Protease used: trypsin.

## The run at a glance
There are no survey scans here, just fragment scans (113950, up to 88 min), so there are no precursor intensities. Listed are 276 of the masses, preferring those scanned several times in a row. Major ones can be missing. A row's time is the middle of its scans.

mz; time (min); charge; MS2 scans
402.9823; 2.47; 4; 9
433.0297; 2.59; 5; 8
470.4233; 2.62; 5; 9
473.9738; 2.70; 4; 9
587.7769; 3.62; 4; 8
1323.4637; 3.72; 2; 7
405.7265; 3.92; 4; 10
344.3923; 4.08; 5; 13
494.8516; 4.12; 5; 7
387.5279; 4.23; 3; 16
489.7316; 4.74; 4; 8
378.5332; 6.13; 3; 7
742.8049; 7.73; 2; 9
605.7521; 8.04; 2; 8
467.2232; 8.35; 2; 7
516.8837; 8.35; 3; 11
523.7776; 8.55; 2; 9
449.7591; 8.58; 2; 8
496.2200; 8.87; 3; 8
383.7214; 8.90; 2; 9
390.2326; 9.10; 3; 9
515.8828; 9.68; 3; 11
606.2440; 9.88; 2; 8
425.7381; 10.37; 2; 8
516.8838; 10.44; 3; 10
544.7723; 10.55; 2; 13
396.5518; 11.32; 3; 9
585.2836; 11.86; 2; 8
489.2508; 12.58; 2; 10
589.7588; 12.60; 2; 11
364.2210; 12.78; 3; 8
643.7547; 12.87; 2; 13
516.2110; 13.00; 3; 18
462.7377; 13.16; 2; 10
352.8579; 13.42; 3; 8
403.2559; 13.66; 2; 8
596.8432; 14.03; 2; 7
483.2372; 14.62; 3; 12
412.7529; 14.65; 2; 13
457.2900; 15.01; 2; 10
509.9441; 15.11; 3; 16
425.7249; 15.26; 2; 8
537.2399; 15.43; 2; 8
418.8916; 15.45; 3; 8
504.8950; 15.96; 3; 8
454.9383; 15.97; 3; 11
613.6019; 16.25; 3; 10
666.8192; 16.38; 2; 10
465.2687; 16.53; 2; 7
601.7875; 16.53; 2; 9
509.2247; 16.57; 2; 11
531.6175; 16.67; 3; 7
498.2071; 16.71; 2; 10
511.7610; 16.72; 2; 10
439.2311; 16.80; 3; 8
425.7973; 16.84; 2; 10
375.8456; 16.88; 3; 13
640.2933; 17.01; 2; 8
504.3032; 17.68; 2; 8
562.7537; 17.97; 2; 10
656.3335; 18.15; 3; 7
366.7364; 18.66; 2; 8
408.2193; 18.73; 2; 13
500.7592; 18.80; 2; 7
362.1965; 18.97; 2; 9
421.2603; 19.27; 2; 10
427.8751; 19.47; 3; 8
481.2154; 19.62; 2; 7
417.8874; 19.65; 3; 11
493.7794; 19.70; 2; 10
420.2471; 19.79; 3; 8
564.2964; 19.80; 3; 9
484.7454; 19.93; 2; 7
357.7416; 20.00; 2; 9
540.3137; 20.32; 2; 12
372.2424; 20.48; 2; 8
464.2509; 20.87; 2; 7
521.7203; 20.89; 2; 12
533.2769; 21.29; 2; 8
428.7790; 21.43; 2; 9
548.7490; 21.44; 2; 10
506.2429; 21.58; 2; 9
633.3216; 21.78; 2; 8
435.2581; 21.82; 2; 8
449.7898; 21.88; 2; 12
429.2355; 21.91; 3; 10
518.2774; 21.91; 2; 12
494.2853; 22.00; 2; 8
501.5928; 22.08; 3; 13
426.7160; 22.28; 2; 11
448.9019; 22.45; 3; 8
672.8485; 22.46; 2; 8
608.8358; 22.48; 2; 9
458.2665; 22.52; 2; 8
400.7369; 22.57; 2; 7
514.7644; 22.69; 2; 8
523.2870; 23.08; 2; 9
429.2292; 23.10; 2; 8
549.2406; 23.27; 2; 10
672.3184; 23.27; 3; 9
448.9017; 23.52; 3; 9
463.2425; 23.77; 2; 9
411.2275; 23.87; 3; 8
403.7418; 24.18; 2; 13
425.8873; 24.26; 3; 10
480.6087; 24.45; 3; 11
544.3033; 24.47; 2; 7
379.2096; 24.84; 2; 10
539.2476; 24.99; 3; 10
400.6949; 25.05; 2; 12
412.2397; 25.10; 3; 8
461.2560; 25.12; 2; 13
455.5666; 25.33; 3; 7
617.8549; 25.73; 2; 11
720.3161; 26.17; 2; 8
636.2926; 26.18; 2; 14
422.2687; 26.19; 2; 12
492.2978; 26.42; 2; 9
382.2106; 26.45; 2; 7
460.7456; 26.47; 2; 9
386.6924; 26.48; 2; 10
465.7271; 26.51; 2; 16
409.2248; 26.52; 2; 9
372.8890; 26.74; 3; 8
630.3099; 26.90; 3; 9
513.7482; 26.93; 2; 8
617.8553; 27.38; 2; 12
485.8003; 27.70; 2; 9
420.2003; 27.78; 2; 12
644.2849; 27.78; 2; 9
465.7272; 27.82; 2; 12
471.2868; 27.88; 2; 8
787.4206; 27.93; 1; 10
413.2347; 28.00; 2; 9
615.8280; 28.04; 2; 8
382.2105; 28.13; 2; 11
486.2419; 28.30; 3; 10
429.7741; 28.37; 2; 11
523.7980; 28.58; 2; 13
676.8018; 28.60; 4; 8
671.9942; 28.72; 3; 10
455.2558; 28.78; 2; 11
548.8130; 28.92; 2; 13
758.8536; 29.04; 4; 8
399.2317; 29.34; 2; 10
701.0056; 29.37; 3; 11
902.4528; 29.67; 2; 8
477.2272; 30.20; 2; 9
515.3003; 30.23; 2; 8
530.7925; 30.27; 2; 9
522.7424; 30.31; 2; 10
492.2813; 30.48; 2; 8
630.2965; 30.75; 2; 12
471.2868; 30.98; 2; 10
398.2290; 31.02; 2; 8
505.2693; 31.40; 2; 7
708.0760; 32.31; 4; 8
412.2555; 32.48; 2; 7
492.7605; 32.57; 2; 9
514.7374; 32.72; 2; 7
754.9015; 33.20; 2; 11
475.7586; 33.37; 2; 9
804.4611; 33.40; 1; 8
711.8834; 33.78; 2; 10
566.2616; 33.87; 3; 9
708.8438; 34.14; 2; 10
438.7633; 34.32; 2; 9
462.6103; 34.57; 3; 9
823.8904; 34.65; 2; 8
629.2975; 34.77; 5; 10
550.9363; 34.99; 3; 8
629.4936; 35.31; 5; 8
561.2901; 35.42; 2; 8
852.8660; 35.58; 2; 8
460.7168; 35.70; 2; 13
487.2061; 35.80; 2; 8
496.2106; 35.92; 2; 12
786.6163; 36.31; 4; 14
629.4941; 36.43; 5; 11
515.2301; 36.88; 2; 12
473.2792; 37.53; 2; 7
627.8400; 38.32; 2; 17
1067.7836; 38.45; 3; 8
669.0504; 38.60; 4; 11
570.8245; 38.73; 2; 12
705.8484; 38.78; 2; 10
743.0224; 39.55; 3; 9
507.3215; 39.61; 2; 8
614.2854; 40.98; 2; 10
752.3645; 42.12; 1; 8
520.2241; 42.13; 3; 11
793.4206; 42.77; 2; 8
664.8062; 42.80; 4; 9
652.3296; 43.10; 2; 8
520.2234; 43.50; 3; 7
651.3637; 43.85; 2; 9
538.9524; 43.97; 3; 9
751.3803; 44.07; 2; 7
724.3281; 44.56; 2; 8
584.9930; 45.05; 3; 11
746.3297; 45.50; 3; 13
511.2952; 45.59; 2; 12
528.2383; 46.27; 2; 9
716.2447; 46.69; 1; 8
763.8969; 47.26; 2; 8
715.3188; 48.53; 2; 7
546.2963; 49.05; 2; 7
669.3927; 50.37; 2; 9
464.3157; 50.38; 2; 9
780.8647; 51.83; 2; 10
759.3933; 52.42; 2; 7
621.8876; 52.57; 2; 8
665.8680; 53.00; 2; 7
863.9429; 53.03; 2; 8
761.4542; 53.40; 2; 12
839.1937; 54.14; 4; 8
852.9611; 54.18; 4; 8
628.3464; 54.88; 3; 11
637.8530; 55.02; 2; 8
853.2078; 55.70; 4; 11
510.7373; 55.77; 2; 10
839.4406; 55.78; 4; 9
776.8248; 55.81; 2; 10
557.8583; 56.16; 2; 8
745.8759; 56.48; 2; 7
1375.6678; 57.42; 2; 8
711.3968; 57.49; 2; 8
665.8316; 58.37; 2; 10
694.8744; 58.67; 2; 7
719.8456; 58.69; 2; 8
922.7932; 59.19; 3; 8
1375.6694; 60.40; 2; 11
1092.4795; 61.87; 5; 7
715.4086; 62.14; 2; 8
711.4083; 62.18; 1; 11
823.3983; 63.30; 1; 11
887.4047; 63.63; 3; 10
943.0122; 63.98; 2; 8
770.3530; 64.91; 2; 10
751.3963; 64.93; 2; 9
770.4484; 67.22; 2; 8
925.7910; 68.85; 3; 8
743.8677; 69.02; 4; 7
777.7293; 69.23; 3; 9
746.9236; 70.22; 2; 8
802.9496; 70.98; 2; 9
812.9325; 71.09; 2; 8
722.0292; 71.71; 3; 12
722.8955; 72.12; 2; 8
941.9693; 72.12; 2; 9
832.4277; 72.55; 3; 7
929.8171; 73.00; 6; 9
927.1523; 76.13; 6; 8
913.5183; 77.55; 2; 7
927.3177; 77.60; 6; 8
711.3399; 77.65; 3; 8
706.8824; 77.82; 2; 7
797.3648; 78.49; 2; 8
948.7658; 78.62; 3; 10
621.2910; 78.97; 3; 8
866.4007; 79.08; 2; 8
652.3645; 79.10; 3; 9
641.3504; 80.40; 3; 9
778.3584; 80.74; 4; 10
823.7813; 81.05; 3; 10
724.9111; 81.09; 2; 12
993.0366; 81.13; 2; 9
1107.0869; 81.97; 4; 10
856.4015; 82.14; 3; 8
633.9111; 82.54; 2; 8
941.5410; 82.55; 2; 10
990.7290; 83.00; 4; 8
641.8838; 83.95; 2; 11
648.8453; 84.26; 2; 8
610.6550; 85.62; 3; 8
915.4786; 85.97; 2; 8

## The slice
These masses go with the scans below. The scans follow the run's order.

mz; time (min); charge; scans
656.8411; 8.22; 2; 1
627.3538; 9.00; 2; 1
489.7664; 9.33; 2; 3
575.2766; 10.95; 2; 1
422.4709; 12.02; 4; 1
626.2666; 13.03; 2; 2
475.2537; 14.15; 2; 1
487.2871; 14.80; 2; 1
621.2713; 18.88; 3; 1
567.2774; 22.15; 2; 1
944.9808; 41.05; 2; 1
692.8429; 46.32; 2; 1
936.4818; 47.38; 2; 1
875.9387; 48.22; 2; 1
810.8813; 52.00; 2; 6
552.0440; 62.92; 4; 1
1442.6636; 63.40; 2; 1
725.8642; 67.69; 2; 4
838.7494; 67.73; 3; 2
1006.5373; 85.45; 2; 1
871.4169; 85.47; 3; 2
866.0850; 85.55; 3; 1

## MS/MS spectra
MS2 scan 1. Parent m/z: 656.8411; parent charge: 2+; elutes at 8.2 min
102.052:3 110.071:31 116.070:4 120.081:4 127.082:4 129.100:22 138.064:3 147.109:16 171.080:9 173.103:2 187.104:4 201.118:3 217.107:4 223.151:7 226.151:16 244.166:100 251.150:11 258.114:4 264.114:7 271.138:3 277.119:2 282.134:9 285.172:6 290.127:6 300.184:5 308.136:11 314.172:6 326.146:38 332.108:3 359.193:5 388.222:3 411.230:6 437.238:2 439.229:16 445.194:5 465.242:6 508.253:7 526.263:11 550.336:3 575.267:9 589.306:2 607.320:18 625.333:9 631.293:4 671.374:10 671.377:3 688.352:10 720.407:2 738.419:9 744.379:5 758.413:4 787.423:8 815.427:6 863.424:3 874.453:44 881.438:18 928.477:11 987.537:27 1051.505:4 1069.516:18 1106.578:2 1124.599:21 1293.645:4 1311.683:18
Peak assignments:
244.166 → y2
359.193 → y3
575.267 → y5
688.352 → y6
787.423 → y7
874.453 → y8
987.537 → y9
1124.599 → y10
326.146 → b3
439.229 → b4
526.263 → b5
625.333 → b6
738.419 → b7
1069.516 → b10
1106.578 → y10-H2O
308.136 → b3-H2O
508.253 → b5-H2O
607.320 → b6-H2O
720.407 → b7-H2O
1051.505 → b10-H2O
251.150 → internal HL
332.108 → internal SED
445.194 → internal ISED
110.071 → immonium H
Rank 1: STHLSVISEDPK [99%]

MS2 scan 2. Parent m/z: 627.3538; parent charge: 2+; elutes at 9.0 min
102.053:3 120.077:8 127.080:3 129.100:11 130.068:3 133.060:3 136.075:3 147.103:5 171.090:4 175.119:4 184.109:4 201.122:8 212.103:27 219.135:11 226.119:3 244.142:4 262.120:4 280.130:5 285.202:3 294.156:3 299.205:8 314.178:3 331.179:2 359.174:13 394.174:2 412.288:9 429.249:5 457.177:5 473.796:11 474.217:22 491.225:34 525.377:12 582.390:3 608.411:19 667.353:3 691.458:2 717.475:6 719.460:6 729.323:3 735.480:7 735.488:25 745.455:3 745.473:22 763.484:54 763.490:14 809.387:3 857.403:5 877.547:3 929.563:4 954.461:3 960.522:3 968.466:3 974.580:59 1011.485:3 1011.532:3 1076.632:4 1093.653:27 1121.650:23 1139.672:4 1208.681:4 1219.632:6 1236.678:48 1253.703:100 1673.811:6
Peak assignments: -
Rank 1: no confident match

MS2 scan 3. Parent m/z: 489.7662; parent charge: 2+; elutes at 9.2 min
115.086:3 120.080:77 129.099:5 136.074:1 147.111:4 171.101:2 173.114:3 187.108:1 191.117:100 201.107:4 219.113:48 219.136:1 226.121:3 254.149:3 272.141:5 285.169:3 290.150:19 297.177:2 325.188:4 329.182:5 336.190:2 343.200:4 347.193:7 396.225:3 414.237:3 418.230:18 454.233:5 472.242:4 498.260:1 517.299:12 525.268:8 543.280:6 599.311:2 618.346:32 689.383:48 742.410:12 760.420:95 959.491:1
Peak assignments:
147.111 → y1
347.193 → y3
418.230 → y4
517.299 → y5
618.346 → y6
689.383 → y7
760.420 → y8
219.113 → b2
290.150 → b3
329.182 → y3-H2O
336.190 → y7-H2O 2+
742.410 → y8-H2O
272.141 → b3-H2O
191.117 → a2
343.200 → internal AATV
120.080 → immonium F
Rank 1: AFAATVAEAK [99%]

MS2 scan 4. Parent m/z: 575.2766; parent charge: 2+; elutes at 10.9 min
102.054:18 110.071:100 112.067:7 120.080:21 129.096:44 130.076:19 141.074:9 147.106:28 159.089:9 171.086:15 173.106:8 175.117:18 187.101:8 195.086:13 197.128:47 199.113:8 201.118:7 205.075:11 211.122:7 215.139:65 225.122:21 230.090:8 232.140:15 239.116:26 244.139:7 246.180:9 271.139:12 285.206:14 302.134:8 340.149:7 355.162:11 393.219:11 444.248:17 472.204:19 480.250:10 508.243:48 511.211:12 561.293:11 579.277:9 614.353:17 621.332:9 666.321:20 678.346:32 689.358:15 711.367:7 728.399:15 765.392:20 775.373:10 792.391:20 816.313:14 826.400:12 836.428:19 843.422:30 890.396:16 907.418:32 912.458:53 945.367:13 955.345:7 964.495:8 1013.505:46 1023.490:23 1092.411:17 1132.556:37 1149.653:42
Peak assignments:
246.180 → y2
393.219 → y3
508.243 → y4
621.332 → y5
678.346 → y6
792.391 → y7
907.418 → y8
472.204 → b4
444.248 → y4-CH4SO
614.353 → y6-CH4SO
775.373 → y7-NH3
843.422 → y8-CH4SO
890.396 → y8-NH3
225.122 → b2-H2O
340.149 → b3-H2O
511.211 → b5-H2O
102.054 → a1
215.139 → a2
Rank 1: ELDNGIDM[+15.9949]VK [99%]

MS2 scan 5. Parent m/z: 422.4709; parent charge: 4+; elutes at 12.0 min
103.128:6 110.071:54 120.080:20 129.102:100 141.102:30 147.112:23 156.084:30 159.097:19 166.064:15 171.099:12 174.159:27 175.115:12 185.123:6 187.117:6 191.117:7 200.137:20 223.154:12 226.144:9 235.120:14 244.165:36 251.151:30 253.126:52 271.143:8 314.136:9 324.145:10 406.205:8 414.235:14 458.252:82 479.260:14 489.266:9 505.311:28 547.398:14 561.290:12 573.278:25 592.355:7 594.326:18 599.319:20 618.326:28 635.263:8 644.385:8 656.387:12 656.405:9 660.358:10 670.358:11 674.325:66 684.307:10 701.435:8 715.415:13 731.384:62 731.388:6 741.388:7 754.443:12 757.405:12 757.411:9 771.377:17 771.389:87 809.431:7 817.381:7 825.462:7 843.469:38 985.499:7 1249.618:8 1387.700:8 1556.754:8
Peak assignments:
147.112 → y1
244.165 → y2
561.290 → y5
660.358 → y6
757.411 → y7
1387.700 → y12
129.102 → y1-H2O
1556.754 → y13-NH3
110.071 → immonium H
Rank 1: IWHLNEHPVSTEPK [90%]

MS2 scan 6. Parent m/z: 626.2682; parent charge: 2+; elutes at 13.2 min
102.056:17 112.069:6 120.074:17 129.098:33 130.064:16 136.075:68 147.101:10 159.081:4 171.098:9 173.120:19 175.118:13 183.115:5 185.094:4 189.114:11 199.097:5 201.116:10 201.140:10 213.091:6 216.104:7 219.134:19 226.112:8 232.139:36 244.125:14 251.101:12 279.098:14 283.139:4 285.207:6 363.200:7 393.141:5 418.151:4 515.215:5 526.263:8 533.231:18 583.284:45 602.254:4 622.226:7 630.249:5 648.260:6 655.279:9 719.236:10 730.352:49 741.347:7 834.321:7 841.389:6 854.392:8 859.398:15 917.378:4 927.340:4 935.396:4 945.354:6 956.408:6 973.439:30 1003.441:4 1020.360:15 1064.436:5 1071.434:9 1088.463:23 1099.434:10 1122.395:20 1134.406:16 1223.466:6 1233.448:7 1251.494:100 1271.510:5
Peak assignments:
175.118 → y1
363.200 → y3
526.263 → y4
583.284 → y5
730.352 → y6
859.398 → y7
973.439 → y8
1088.463 → y9
279.098 → b2
393.141 → b3
283.139 → y5-H2O 2+
841.389 → y7-H2O
956.408 → y8-NH3
1071.434 → y9-NH3
251.101 → a2
102.056 → immonium E
136.075 → immonium Y
Rank 1: YDNEFGYSTR [99%]

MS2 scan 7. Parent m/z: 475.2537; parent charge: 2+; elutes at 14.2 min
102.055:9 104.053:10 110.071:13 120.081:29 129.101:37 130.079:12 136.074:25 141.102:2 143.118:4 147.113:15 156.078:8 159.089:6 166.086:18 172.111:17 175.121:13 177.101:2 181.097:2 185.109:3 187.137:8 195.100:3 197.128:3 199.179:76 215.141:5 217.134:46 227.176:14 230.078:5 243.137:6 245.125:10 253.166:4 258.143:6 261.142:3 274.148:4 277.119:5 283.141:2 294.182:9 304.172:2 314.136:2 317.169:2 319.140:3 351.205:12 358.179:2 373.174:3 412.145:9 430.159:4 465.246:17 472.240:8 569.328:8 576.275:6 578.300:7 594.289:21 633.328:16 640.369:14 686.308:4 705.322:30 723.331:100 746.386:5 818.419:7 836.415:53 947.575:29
Peak assignments:
147.113 → y1
294.182 → y2
351.205 → y3
465.246 → y4
594.289 → y5
723.331 → y6
836.415 → y7
227.176 → b2
129.101 → y1-H2O
576.275 → y5-H2O
705.322 → y6-H2O
199.179 → a2
319.140 → internal NGF
430.159 → internal EENG
102.055 → immonium E
120.081 → immonium F
Rank 1: LLEENGFK [99%]

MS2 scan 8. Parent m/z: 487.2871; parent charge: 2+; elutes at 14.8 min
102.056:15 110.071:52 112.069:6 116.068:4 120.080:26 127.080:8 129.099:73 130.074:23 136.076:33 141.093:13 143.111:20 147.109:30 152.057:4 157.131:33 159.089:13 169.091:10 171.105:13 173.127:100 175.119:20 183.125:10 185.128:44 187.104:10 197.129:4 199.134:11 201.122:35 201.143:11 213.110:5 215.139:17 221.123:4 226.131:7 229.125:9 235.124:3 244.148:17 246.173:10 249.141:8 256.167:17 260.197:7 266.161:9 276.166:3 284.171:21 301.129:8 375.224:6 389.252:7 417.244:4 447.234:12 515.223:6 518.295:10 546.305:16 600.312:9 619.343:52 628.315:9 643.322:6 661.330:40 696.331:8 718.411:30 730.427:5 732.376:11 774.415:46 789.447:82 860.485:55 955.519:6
Peak assignments:
175.119 → y1
276.166 → y2
389.252 → y3
518.295 → y4
619.343 → y5
718.411 → y6
789.447 → y7
860.485 → y8
185.128 → b2
256.167 → b3
102.056 → immonium E
Rank 1: IAAVTEITR [99%]

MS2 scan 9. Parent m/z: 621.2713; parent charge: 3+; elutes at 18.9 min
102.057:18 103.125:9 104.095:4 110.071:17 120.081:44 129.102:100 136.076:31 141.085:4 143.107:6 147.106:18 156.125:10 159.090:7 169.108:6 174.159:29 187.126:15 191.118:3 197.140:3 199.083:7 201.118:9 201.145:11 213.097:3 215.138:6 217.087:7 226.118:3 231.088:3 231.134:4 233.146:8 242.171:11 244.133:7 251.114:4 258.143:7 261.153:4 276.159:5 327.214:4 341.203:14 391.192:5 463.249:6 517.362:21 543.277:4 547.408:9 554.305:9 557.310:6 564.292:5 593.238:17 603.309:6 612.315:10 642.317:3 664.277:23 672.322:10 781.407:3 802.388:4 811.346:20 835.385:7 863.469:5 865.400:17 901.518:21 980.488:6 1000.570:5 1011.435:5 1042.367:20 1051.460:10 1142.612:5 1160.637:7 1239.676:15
Peak assignments:
276.159 → y2
593.238 → y5
664.277 → y6
811.346 → y7
543.277 → b5
672.322 → b6
835.385 → b7
1051.460 → b9
129.102 → y1-H2O
258.143 → y2-H2O
120.081 → immonium F
136.076 → immonium Y
Rank 1: GKLDEEYSEFASDDEK [90%]

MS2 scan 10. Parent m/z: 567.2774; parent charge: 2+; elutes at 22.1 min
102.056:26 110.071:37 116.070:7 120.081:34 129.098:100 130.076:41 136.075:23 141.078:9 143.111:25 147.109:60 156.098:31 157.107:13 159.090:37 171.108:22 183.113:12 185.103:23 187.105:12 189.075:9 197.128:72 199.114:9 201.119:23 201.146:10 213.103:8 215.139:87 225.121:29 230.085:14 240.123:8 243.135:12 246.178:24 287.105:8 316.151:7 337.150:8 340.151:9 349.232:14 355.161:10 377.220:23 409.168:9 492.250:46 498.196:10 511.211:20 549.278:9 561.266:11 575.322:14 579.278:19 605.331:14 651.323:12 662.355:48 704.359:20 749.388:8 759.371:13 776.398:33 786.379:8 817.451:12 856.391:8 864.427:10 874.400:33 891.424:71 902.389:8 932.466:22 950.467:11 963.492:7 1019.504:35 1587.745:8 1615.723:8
Against scan 4, the neutral mass is about 16.00 Da lighter. The peaks in common include that scan's y2. Moved by the same mass: that scan's y3 to 377.220, y4 to 492.250, y5 to 605.331, y6 to 662.355, y7 to 776.398.
Peak assignments:
246.178 → y2
377.220 → y3
492.250 → y4
605.331 → y5
662.355 → y6
776.398 → y7
891.424 → y8
243.135 → b2
759.371 → y7-NH3
874.400 → y8-NH3
225.121 → b2-H2O
340.151 → b3-H2O
511.211 → b5-H2O
102.056 → a1
215.139 → a2
Rank 1: ELDNGIDMVK [99%]

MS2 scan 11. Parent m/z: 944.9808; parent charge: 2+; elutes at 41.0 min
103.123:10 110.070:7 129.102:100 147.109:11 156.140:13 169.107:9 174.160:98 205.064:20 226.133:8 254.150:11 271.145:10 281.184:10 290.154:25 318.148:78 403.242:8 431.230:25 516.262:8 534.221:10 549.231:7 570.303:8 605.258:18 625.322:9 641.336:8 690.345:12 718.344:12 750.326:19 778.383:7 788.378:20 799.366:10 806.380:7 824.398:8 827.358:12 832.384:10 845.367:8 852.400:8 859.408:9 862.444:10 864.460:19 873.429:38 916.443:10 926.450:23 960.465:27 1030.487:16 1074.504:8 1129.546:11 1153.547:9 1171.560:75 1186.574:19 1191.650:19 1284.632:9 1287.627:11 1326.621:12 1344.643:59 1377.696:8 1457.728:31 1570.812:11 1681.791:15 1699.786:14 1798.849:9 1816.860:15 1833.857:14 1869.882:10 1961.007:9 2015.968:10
Peak assignments:
625.322 → y5
788.378 → y6
859.408 → y7
916.443 → y8
1030.487 → y9
1129.546 → y10
1186.574 → y11
1287.627 → y12
1344.643 → y13
1457.728 → y14
1570.812 → y15
205.064 → b2
318.148 → b3
431.230 → b4
129.102 → y1-H2O
1326.621 → y13-H2O
862.444 → y17-NH3 2+
254.150 → b3-CH4SO
290.154 → a3
Rank 1: M[+15.9949]GIIIGTGVNGAYYESVK picked at isotope +1 [99%]

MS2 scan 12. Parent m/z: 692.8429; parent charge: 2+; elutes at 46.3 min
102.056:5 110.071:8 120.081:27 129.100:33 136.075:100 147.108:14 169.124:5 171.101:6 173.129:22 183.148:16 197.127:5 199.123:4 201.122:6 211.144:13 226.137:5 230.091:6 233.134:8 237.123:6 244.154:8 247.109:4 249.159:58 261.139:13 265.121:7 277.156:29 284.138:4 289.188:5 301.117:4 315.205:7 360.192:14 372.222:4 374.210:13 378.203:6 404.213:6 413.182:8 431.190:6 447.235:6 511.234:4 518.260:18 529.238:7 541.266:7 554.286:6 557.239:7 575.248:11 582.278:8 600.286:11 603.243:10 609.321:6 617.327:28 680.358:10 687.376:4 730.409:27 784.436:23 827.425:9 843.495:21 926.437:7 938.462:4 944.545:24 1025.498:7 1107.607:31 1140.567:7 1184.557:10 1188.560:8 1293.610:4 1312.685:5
Peak assignments:
315.205 → y3
680.358 → y6
926.437 → y8
1025.498 → y9
1188.560 → y10
197.127 → b2
360.192 → b3
201.122 → y2-NH3
136.075 → immonium Y
Rank 1: VPYVMDTTYPAK [70%]

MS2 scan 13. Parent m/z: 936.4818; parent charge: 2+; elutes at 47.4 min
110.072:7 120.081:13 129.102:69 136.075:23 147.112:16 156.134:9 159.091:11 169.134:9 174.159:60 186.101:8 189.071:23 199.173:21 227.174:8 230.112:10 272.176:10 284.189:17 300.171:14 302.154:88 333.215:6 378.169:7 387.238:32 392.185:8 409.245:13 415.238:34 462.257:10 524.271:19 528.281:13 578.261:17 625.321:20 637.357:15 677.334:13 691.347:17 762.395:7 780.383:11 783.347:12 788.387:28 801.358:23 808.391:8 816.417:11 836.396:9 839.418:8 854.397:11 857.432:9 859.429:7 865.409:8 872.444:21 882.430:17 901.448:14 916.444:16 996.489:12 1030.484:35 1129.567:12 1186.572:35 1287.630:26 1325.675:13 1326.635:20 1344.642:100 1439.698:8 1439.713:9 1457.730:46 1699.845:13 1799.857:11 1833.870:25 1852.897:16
Peak assignments:
147.112 → y1
333.215 → y3
462.257 → y4
625.321 → y5
788.387 → y6
859.429 → y7
916.444 → y8
1030.484 → y9
1129.567 → y10
1186.572 → y11
1287.630 → y12
1344.642 → y13
1457.730 → y14
189.071 → b2
302.154 → b3
415.238 → b4
129.102 → y1-H2O
1326.635 → y13-H2O
1439.713 → y14-H2O
136.075 → immonium Y
Rank 1: MGIIIGTGVNGAYYESVK [99%]

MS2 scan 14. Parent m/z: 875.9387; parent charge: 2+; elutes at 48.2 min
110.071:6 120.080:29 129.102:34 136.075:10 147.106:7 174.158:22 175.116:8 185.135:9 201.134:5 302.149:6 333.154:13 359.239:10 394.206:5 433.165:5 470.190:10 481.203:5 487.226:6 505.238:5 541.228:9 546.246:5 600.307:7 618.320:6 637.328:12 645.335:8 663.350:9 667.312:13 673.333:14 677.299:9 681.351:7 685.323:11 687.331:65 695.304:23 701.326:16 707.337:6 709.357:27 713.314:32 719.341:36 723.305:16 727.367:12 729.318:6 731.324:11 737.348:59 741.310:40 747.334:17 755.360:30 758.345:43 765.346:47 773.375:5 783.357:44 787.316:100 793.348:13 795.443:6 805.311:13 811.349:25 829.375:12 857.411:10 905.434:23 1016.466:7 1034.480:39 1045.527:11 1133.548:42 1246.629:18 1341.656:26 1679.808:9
Peak assignments:
687.331 → y6
905.434 → y8
1034.480 → y9
1133.548 → y10
1246.629 → y11
1679.808 → y15
505.238 → b5
618.320 → b6
129.102 → y1-H2O
1016.466 → y9-H2O
302.149 → b3-H2O
487.226 → b5-H2O
600.307 → b6-H2O
333.154 → internal FGQ
470.190 → internal PNEE
541.228 → internal PNEEA
120.080 → immonium F
Rank 1: ATFGQLVEFAPNEEAK [90%]

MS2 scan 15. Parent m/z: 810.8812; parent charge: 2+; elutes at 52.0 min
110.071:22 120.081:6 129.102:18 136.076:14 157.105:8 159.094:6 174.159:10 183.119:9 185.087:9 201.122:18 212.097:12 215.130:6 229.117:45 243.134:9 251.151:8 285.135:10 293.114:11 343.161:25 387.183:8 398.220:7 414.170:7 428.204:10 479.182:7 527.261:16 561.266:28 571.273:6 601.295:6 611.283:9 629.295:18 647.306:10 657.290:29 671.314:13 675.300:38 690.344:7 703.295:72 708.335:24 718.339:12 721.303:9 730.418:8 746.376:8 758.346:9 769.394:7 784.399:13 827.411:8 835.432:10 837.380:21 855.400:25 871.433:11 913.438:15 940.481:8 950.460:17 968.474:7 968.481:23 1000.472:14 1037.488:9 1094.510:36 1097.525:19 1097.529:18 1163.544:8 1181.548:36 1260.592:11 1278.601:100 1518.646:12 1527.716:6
Peak assignments:
561.266 → y4
708.335 → y5
837.380 → y6
950.460 → y7
1037.488 → y8
1094.510 → y9
1181.548 → y10
1278.601 → y11
229.117 → b2
343.161 → b3
913.438 → b9
293.114 → y2-H2O
1163.544 → y10-H2O
1260.592 → y11-H2O
647.306 → b12-NH3 2+
201.122 → a2
243.134 → internal LE
251.151 → internal HL
285.135 → internal FH
398.220 → internal FHL
527.261 → internal LEFH
571.273 → internal PSGSLE
110.071 → immonium H
120.081 → immonium F
136.076 → immonium Y
Rank 1: LDNPSGSLEFHLEY [99%]

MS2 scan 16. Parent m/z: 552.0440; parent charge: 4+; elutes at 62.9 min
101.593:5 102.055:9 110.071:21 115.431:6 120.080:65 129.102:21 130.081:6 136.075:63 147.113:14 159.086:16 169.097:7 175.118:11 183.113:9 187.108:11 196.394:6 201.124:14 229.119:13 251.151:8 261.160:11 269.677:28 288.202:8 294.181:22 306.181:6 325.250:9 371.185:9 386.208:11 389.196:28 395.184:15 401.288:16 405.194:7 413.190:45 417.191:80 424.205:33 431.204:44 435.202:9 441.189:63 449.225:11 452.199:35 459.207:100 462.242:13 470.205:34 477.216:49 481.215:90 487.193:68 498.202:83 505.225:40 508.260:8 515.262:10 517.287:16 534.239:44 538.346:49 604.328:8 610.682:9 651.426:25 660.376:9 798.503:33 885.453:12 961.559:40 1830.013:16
Peak assignments:
175.118 → y1
288.202 → y2
401.288 → y3
538.346 → y4
269.677 → y4 2+
651.426 → y5
798.503 → y6
961.559 → y7
229.119 → b2
424.205 → b7 2+
261.160 → y4-NH3 2+
201.124 → a2
110.071 → immonium H
120.080 → immonium F
136.075 → immonium Y
Rank 1: LDM[+15.9949]SIDRDPALYFIHILR picked at isotope +1 [80%]; else LDMSIDRDP[+15.9949]ALYFIHILR picked at isotope +1 [15%]

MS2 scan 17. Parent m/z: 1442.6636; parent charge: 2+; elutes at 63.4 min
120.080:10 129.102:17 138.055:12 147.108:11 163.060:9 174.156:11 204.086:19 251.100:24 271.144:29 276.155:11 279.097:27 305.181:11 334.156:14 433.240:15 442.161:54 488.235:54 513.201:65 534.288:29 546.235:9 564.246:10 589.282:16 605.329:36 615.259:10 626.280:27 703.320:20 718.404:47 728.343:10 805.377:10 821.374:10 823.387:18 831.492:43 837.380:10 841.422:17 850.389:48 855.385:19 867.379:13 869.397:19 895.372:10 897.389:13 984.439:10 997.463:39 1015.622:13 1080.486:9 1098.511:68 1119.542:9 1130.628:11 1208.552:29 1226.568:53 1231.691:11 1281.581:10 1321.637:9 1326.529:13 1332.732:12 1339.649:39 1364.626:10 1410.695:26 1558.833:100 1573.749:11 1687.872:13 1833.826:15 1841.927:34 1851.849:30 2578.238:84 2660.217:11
Peak assignments:
305.181 → y3
433.240 → y5
534.288 → y6
605.329 → y7
718.404 → y8
831.492 → y9
1015.622 → y11
1130.628 → y12
1231.691 → y13
1332.732 → y14
1558.833 → y16
1687.872 → y17
334.156 → b2
564.246 → b4
1326.529 → b10
129.102 → y1-H2O
546.235 → b4-H2O
615.259 → internal PETTDA
120.080 → immonium F
Rank 1: FWTEFNEDQEPETTDAIILATGASAK [90%]

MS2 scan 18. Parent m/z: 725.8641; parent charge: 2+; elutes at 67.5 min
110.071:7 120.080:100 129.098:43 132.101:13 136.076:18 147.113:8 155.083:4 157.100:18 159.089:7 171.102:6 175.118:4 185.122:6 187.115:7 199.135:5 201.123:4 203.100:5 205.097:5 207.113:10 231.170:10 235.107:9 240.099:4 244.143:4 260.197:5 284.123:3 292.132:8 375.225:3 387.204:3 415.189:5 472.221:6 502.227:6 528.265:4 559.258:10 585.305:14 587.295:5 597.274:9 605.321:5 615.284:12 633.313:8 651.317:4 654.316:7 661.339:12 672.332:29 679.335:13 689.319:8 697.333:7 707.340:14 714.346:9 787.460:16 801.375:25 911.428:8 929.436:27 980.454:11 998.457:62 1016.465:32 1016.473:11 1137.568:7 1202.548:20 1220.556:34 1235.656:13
Peak assignments:
132.101 → y1
231.170 → y2
502.227 → b5
672.332 → b7
801.375 → b8
929.436 → b9
1016.465 → b10
1220.556 → b12
654.316 → b7-H2O
911.428 → b9-H2O
998.457 → b10-H2O
1202.548 → b12-H2O
205.097 → internal FG
207.113 → internal SF-CO
235.107 → internal SF
472.221 → internal PGPYG
585.305 → internal PGPYGI
120.080 → immonium F
136.076 → immonium Y
Rank 1: SPGPYGIEQSFGVL [99%]

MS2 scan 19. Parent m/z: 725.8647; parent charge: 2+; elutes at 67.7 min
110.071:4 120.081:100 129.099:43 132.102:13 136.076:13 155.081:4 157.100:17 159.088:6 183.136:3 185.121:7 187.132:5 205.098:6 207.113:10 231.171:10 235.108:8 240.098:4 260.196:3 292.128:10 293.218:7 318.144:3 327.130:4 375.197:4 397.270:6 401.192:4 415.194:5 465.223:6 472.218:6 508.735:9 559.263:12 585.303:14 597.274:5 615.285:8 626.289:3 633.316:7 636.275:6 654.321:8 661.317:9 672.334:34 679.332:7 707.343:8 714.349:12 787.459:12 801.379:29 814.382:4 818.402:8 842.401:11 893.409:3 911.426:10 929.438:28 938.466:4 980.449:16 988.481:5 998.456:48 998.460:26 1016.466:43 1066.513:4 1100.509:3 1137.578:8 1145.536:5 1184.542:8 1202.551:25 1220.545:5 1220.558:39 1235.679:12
The same precursor as scan 18 and at about the same time. The peaks in common include that scan's b7, b8, b9, b10, b12, y1 and y2.
Peak assignments:
132.102 → y1
231.171 → y2
672.334 → b7
801.379 → b8
929.438 → b9
1016.466 → b10
1220.558 → b12
654.321 → b7-H2O
911.426 → b9-H2O
998.456 → b10-H2O
1145.536 → b11-H2O
1202.551 → b12-H2O
155.081 → internal PG
205.098 → internal FG
207.113 → internal SF-CO
235.108 → internal SF
292.128 → internal SFG
318.144 → internal GPY
472.218 → internal PGPYG
585.303 → internal PGPYGI
120.081 → immonium F
136.076 → immonium Y
Rank 1: SPGPYGIEQSFGVL [90%]

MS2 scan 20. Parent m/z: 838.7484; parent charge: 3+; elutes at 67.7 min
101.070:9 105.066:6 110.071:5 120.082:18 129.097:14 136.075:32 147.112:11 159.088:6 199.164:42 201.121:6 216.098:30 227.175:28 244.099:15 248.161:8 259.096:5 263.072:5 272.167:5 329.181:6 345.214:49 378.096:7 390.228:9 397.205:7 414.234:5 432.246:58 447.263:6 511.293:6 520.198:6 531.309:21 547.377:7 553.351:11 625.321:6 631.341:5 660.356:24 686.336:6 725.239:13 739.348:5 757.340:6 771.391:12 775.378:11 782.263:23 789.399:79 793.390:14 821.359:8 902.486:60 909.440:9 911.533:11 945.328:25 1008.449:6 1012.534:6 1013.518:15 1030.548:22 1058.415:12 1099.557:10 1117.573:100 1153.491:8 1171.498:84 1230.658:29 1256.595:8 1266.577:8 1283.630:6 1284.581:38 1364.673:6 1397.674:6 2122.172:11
Peak assignments: -
Rank 1: unassigned

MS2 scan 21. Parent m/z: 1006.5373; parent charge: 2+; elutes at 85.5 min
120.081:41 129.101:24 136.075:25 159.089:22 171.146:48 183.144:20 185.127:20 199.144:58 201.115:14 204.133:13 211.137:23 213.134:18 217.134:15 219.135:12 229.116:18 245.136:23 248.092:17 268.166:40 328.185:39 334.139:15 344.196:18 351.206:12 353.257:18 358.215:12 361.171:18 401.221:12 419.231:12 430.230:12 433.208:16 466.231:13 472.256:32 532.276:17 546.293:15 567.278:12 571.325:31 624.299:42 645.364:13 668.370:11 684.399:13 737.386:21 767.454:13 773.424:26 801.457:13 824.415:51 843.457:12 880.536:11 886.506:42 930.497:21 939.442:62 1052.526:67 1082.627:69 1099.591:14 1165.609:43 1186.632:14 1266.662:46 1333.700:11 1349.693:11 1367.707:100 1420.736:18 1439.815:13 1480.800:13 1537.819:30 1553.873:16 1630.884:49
Peak assignments:
204.133 → y2
351.206 → y3
466.231 → y4
567.278 → y5
624.299 → y6
737.386 → y7
824.415 → y8
939.442 → y9
1052.526 → y10
1165.609 → y11
1266.662 → y12
1367.707 → y13
1480.800 → y14
1537.819 → y15
199.144 → b2
328.185 → b3
532.276 → b5
645.364 → b6
129.101 → y1-H2O
1349.693 → y13-H2O
334.139 → internal EFG
419.231 → internal FGIT
433.208 → internal VEFG
120.081 → immonium F
Rank 1: VVEFGITTLIDSLGTDFGK [99%]

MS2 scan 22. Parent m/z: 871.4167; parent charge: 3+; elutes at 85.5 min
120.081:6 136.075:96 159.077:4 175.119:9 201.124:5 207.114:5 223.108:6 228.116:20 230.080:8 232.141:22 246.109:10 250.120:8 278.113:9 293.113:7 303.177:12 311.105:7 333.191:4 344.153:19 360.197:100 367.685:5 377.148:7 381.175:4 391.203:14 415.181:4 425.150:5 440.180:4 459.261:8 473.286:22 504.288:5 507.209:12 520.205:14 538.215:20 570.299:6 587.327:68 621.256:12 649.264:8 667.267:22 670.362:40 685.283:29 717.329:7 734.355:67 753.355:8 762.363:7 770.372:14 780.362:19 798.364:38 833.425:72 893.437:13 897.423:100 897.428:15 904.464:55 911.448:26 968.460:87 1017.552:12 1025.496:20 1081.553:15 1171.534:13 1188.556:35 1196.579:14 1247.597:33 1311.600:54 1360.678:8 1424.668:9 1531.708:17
Peak assignments:
175.119 → y1
232.141 → y2
303.177 → y3
360.197 → y4
473.286 → y5
587.327 → y6
734.355 → y7
367.685 → y7 2+
897.423 → y8
968.460 → y9
1081.553 → y10
1196.579 → y11
1311.600 → y12
1424.668 → y13
159.077 → b2
246.109 → b3
538.215 → b5
685.283 → b6
798.364 → b7
911.448 → b8
1025.496 → b9
1188.556 → b10
1531.708 → b13
570.299 → y6-NH3
670.362 → y7-CH4SO
717.329 → y7-NH3
833.425 → y8-CH4SO
904.464 → y9-CH4SO
1017.552 → y10-CH4SO
1360.678 → y13-CH4SO
1247.597 → y22-NH3 2+
520.205 → b5-H2O
667.267 → b6-H2O
780.362 → b7-H2O
893.437 → b8-H2O
1171.534 → b10-NH3
770.372 → a7
250.120 → internal NY-CO
278.113 → internal NY
293.113 → internal YE
311.105 → internal YM[+15.9949]
415.181 → internal DDLA
425.150 → internal YM[+15.9949]N
440.180 → internal YEF
507.209 → internal YIDD
120.081 → immonium F
136.075 → immonium Y
Rank 1: TGSYEFILNYIDDLAYM[+15.9949]NIGAGR [99%]

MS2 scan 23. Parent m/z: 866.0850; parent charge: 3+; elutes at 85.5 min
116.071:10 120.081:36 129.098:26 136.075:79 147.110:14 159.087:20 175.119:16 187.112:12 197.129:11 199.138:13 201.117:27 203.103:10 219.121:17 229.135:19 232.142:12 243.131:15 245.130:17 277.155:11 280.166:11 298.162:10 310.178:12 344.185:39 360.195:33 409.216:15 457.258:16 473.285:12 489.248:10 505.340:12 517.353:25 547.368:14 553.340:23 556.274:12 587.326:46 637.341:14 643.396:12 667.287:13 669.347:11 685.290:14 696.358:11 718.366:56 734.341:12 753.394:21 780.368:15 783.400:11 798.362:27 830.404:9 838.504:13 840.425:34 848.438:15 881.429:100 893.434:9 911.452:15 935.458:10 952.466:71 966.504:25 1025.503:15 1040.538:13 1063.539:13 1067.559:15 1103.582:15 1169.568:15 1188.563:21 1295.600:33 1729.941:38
Relative to scan 22, the neutral mass is about 16.00 Da lighter. Recurring here: that scan's b8, b9, b10, y1, y2, y4, y5 and y6. Moved by the same mass: scan 22's y7 to 718.366, y8 to 881.429, y9 to 952.466, y12 to 1295.600.
Peak assignments:
175.119 → y1
232.142 → y2
360.195 → y4
473.285 → y5
587.326 → y6
718.366 → y7
881.429 → y8
952.466 → y9
1295.600 → y12
685.290 → b6
798.362 → b7
911.452 → b8
1025.503 → b9
1188.563 → b10
935.458 → y9-NH3
780.368 → b7-H2O
893.434 → b8-H2O
277.155 → internal YI
120.081 → immonium F
136.075 → immonium Y
Rank 1: TGSYEFILNYIDDLAYMNIGAGR [99%]

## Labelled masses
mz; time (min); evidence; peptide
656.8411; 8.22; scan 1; STHLSVISEDPK
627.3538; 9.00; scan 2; unknown
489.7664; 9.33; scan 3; AFAATVAEAK
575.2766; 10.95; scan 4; ELDNGIDM[+15.9949]VK
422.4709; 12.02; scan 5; IWHLNEHPVSTEPK
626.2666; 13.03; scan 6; YDNEFGYSTR
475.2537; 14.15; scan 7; LLEENGFK
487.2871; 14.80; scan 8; IAAVTEITR
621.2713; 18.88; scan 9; GKLDEEYSEFASDDEK
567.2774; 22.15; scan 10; ELDNGIDMVK
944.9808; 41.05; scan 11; M[+15.9949]GIIIGTGVNGAYYESVK picked at isotope +1
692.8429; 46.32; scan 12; VPYVMDTTYPAK (uncertain)
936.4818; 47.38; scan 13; MGIIIGTGVNGAYYESVK
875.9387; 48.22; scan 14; ATFGQLVEFAPNEEAK
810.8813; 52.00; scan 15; LDNPSGSLEFHLEY
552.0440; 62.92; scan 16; LDM[+15.9949]SIDRDPALYFIHILR picked at isotope +1 (site uncertain)
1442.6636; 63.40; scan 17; FWTEFNEDQEPETTDAIILATGASAK
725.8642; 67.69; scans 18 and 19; SPGPYGIEQSFGVL
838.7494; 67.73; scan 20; unknown
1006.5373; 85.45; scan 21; VVEFGITTLIDSLGTDFGK
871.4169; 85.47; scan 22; TGSYEFILNYIDDLAYM[+15.9949]NIGAGR
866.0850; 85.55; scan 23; TGSYEFILNYIDDLAYMNIGAGR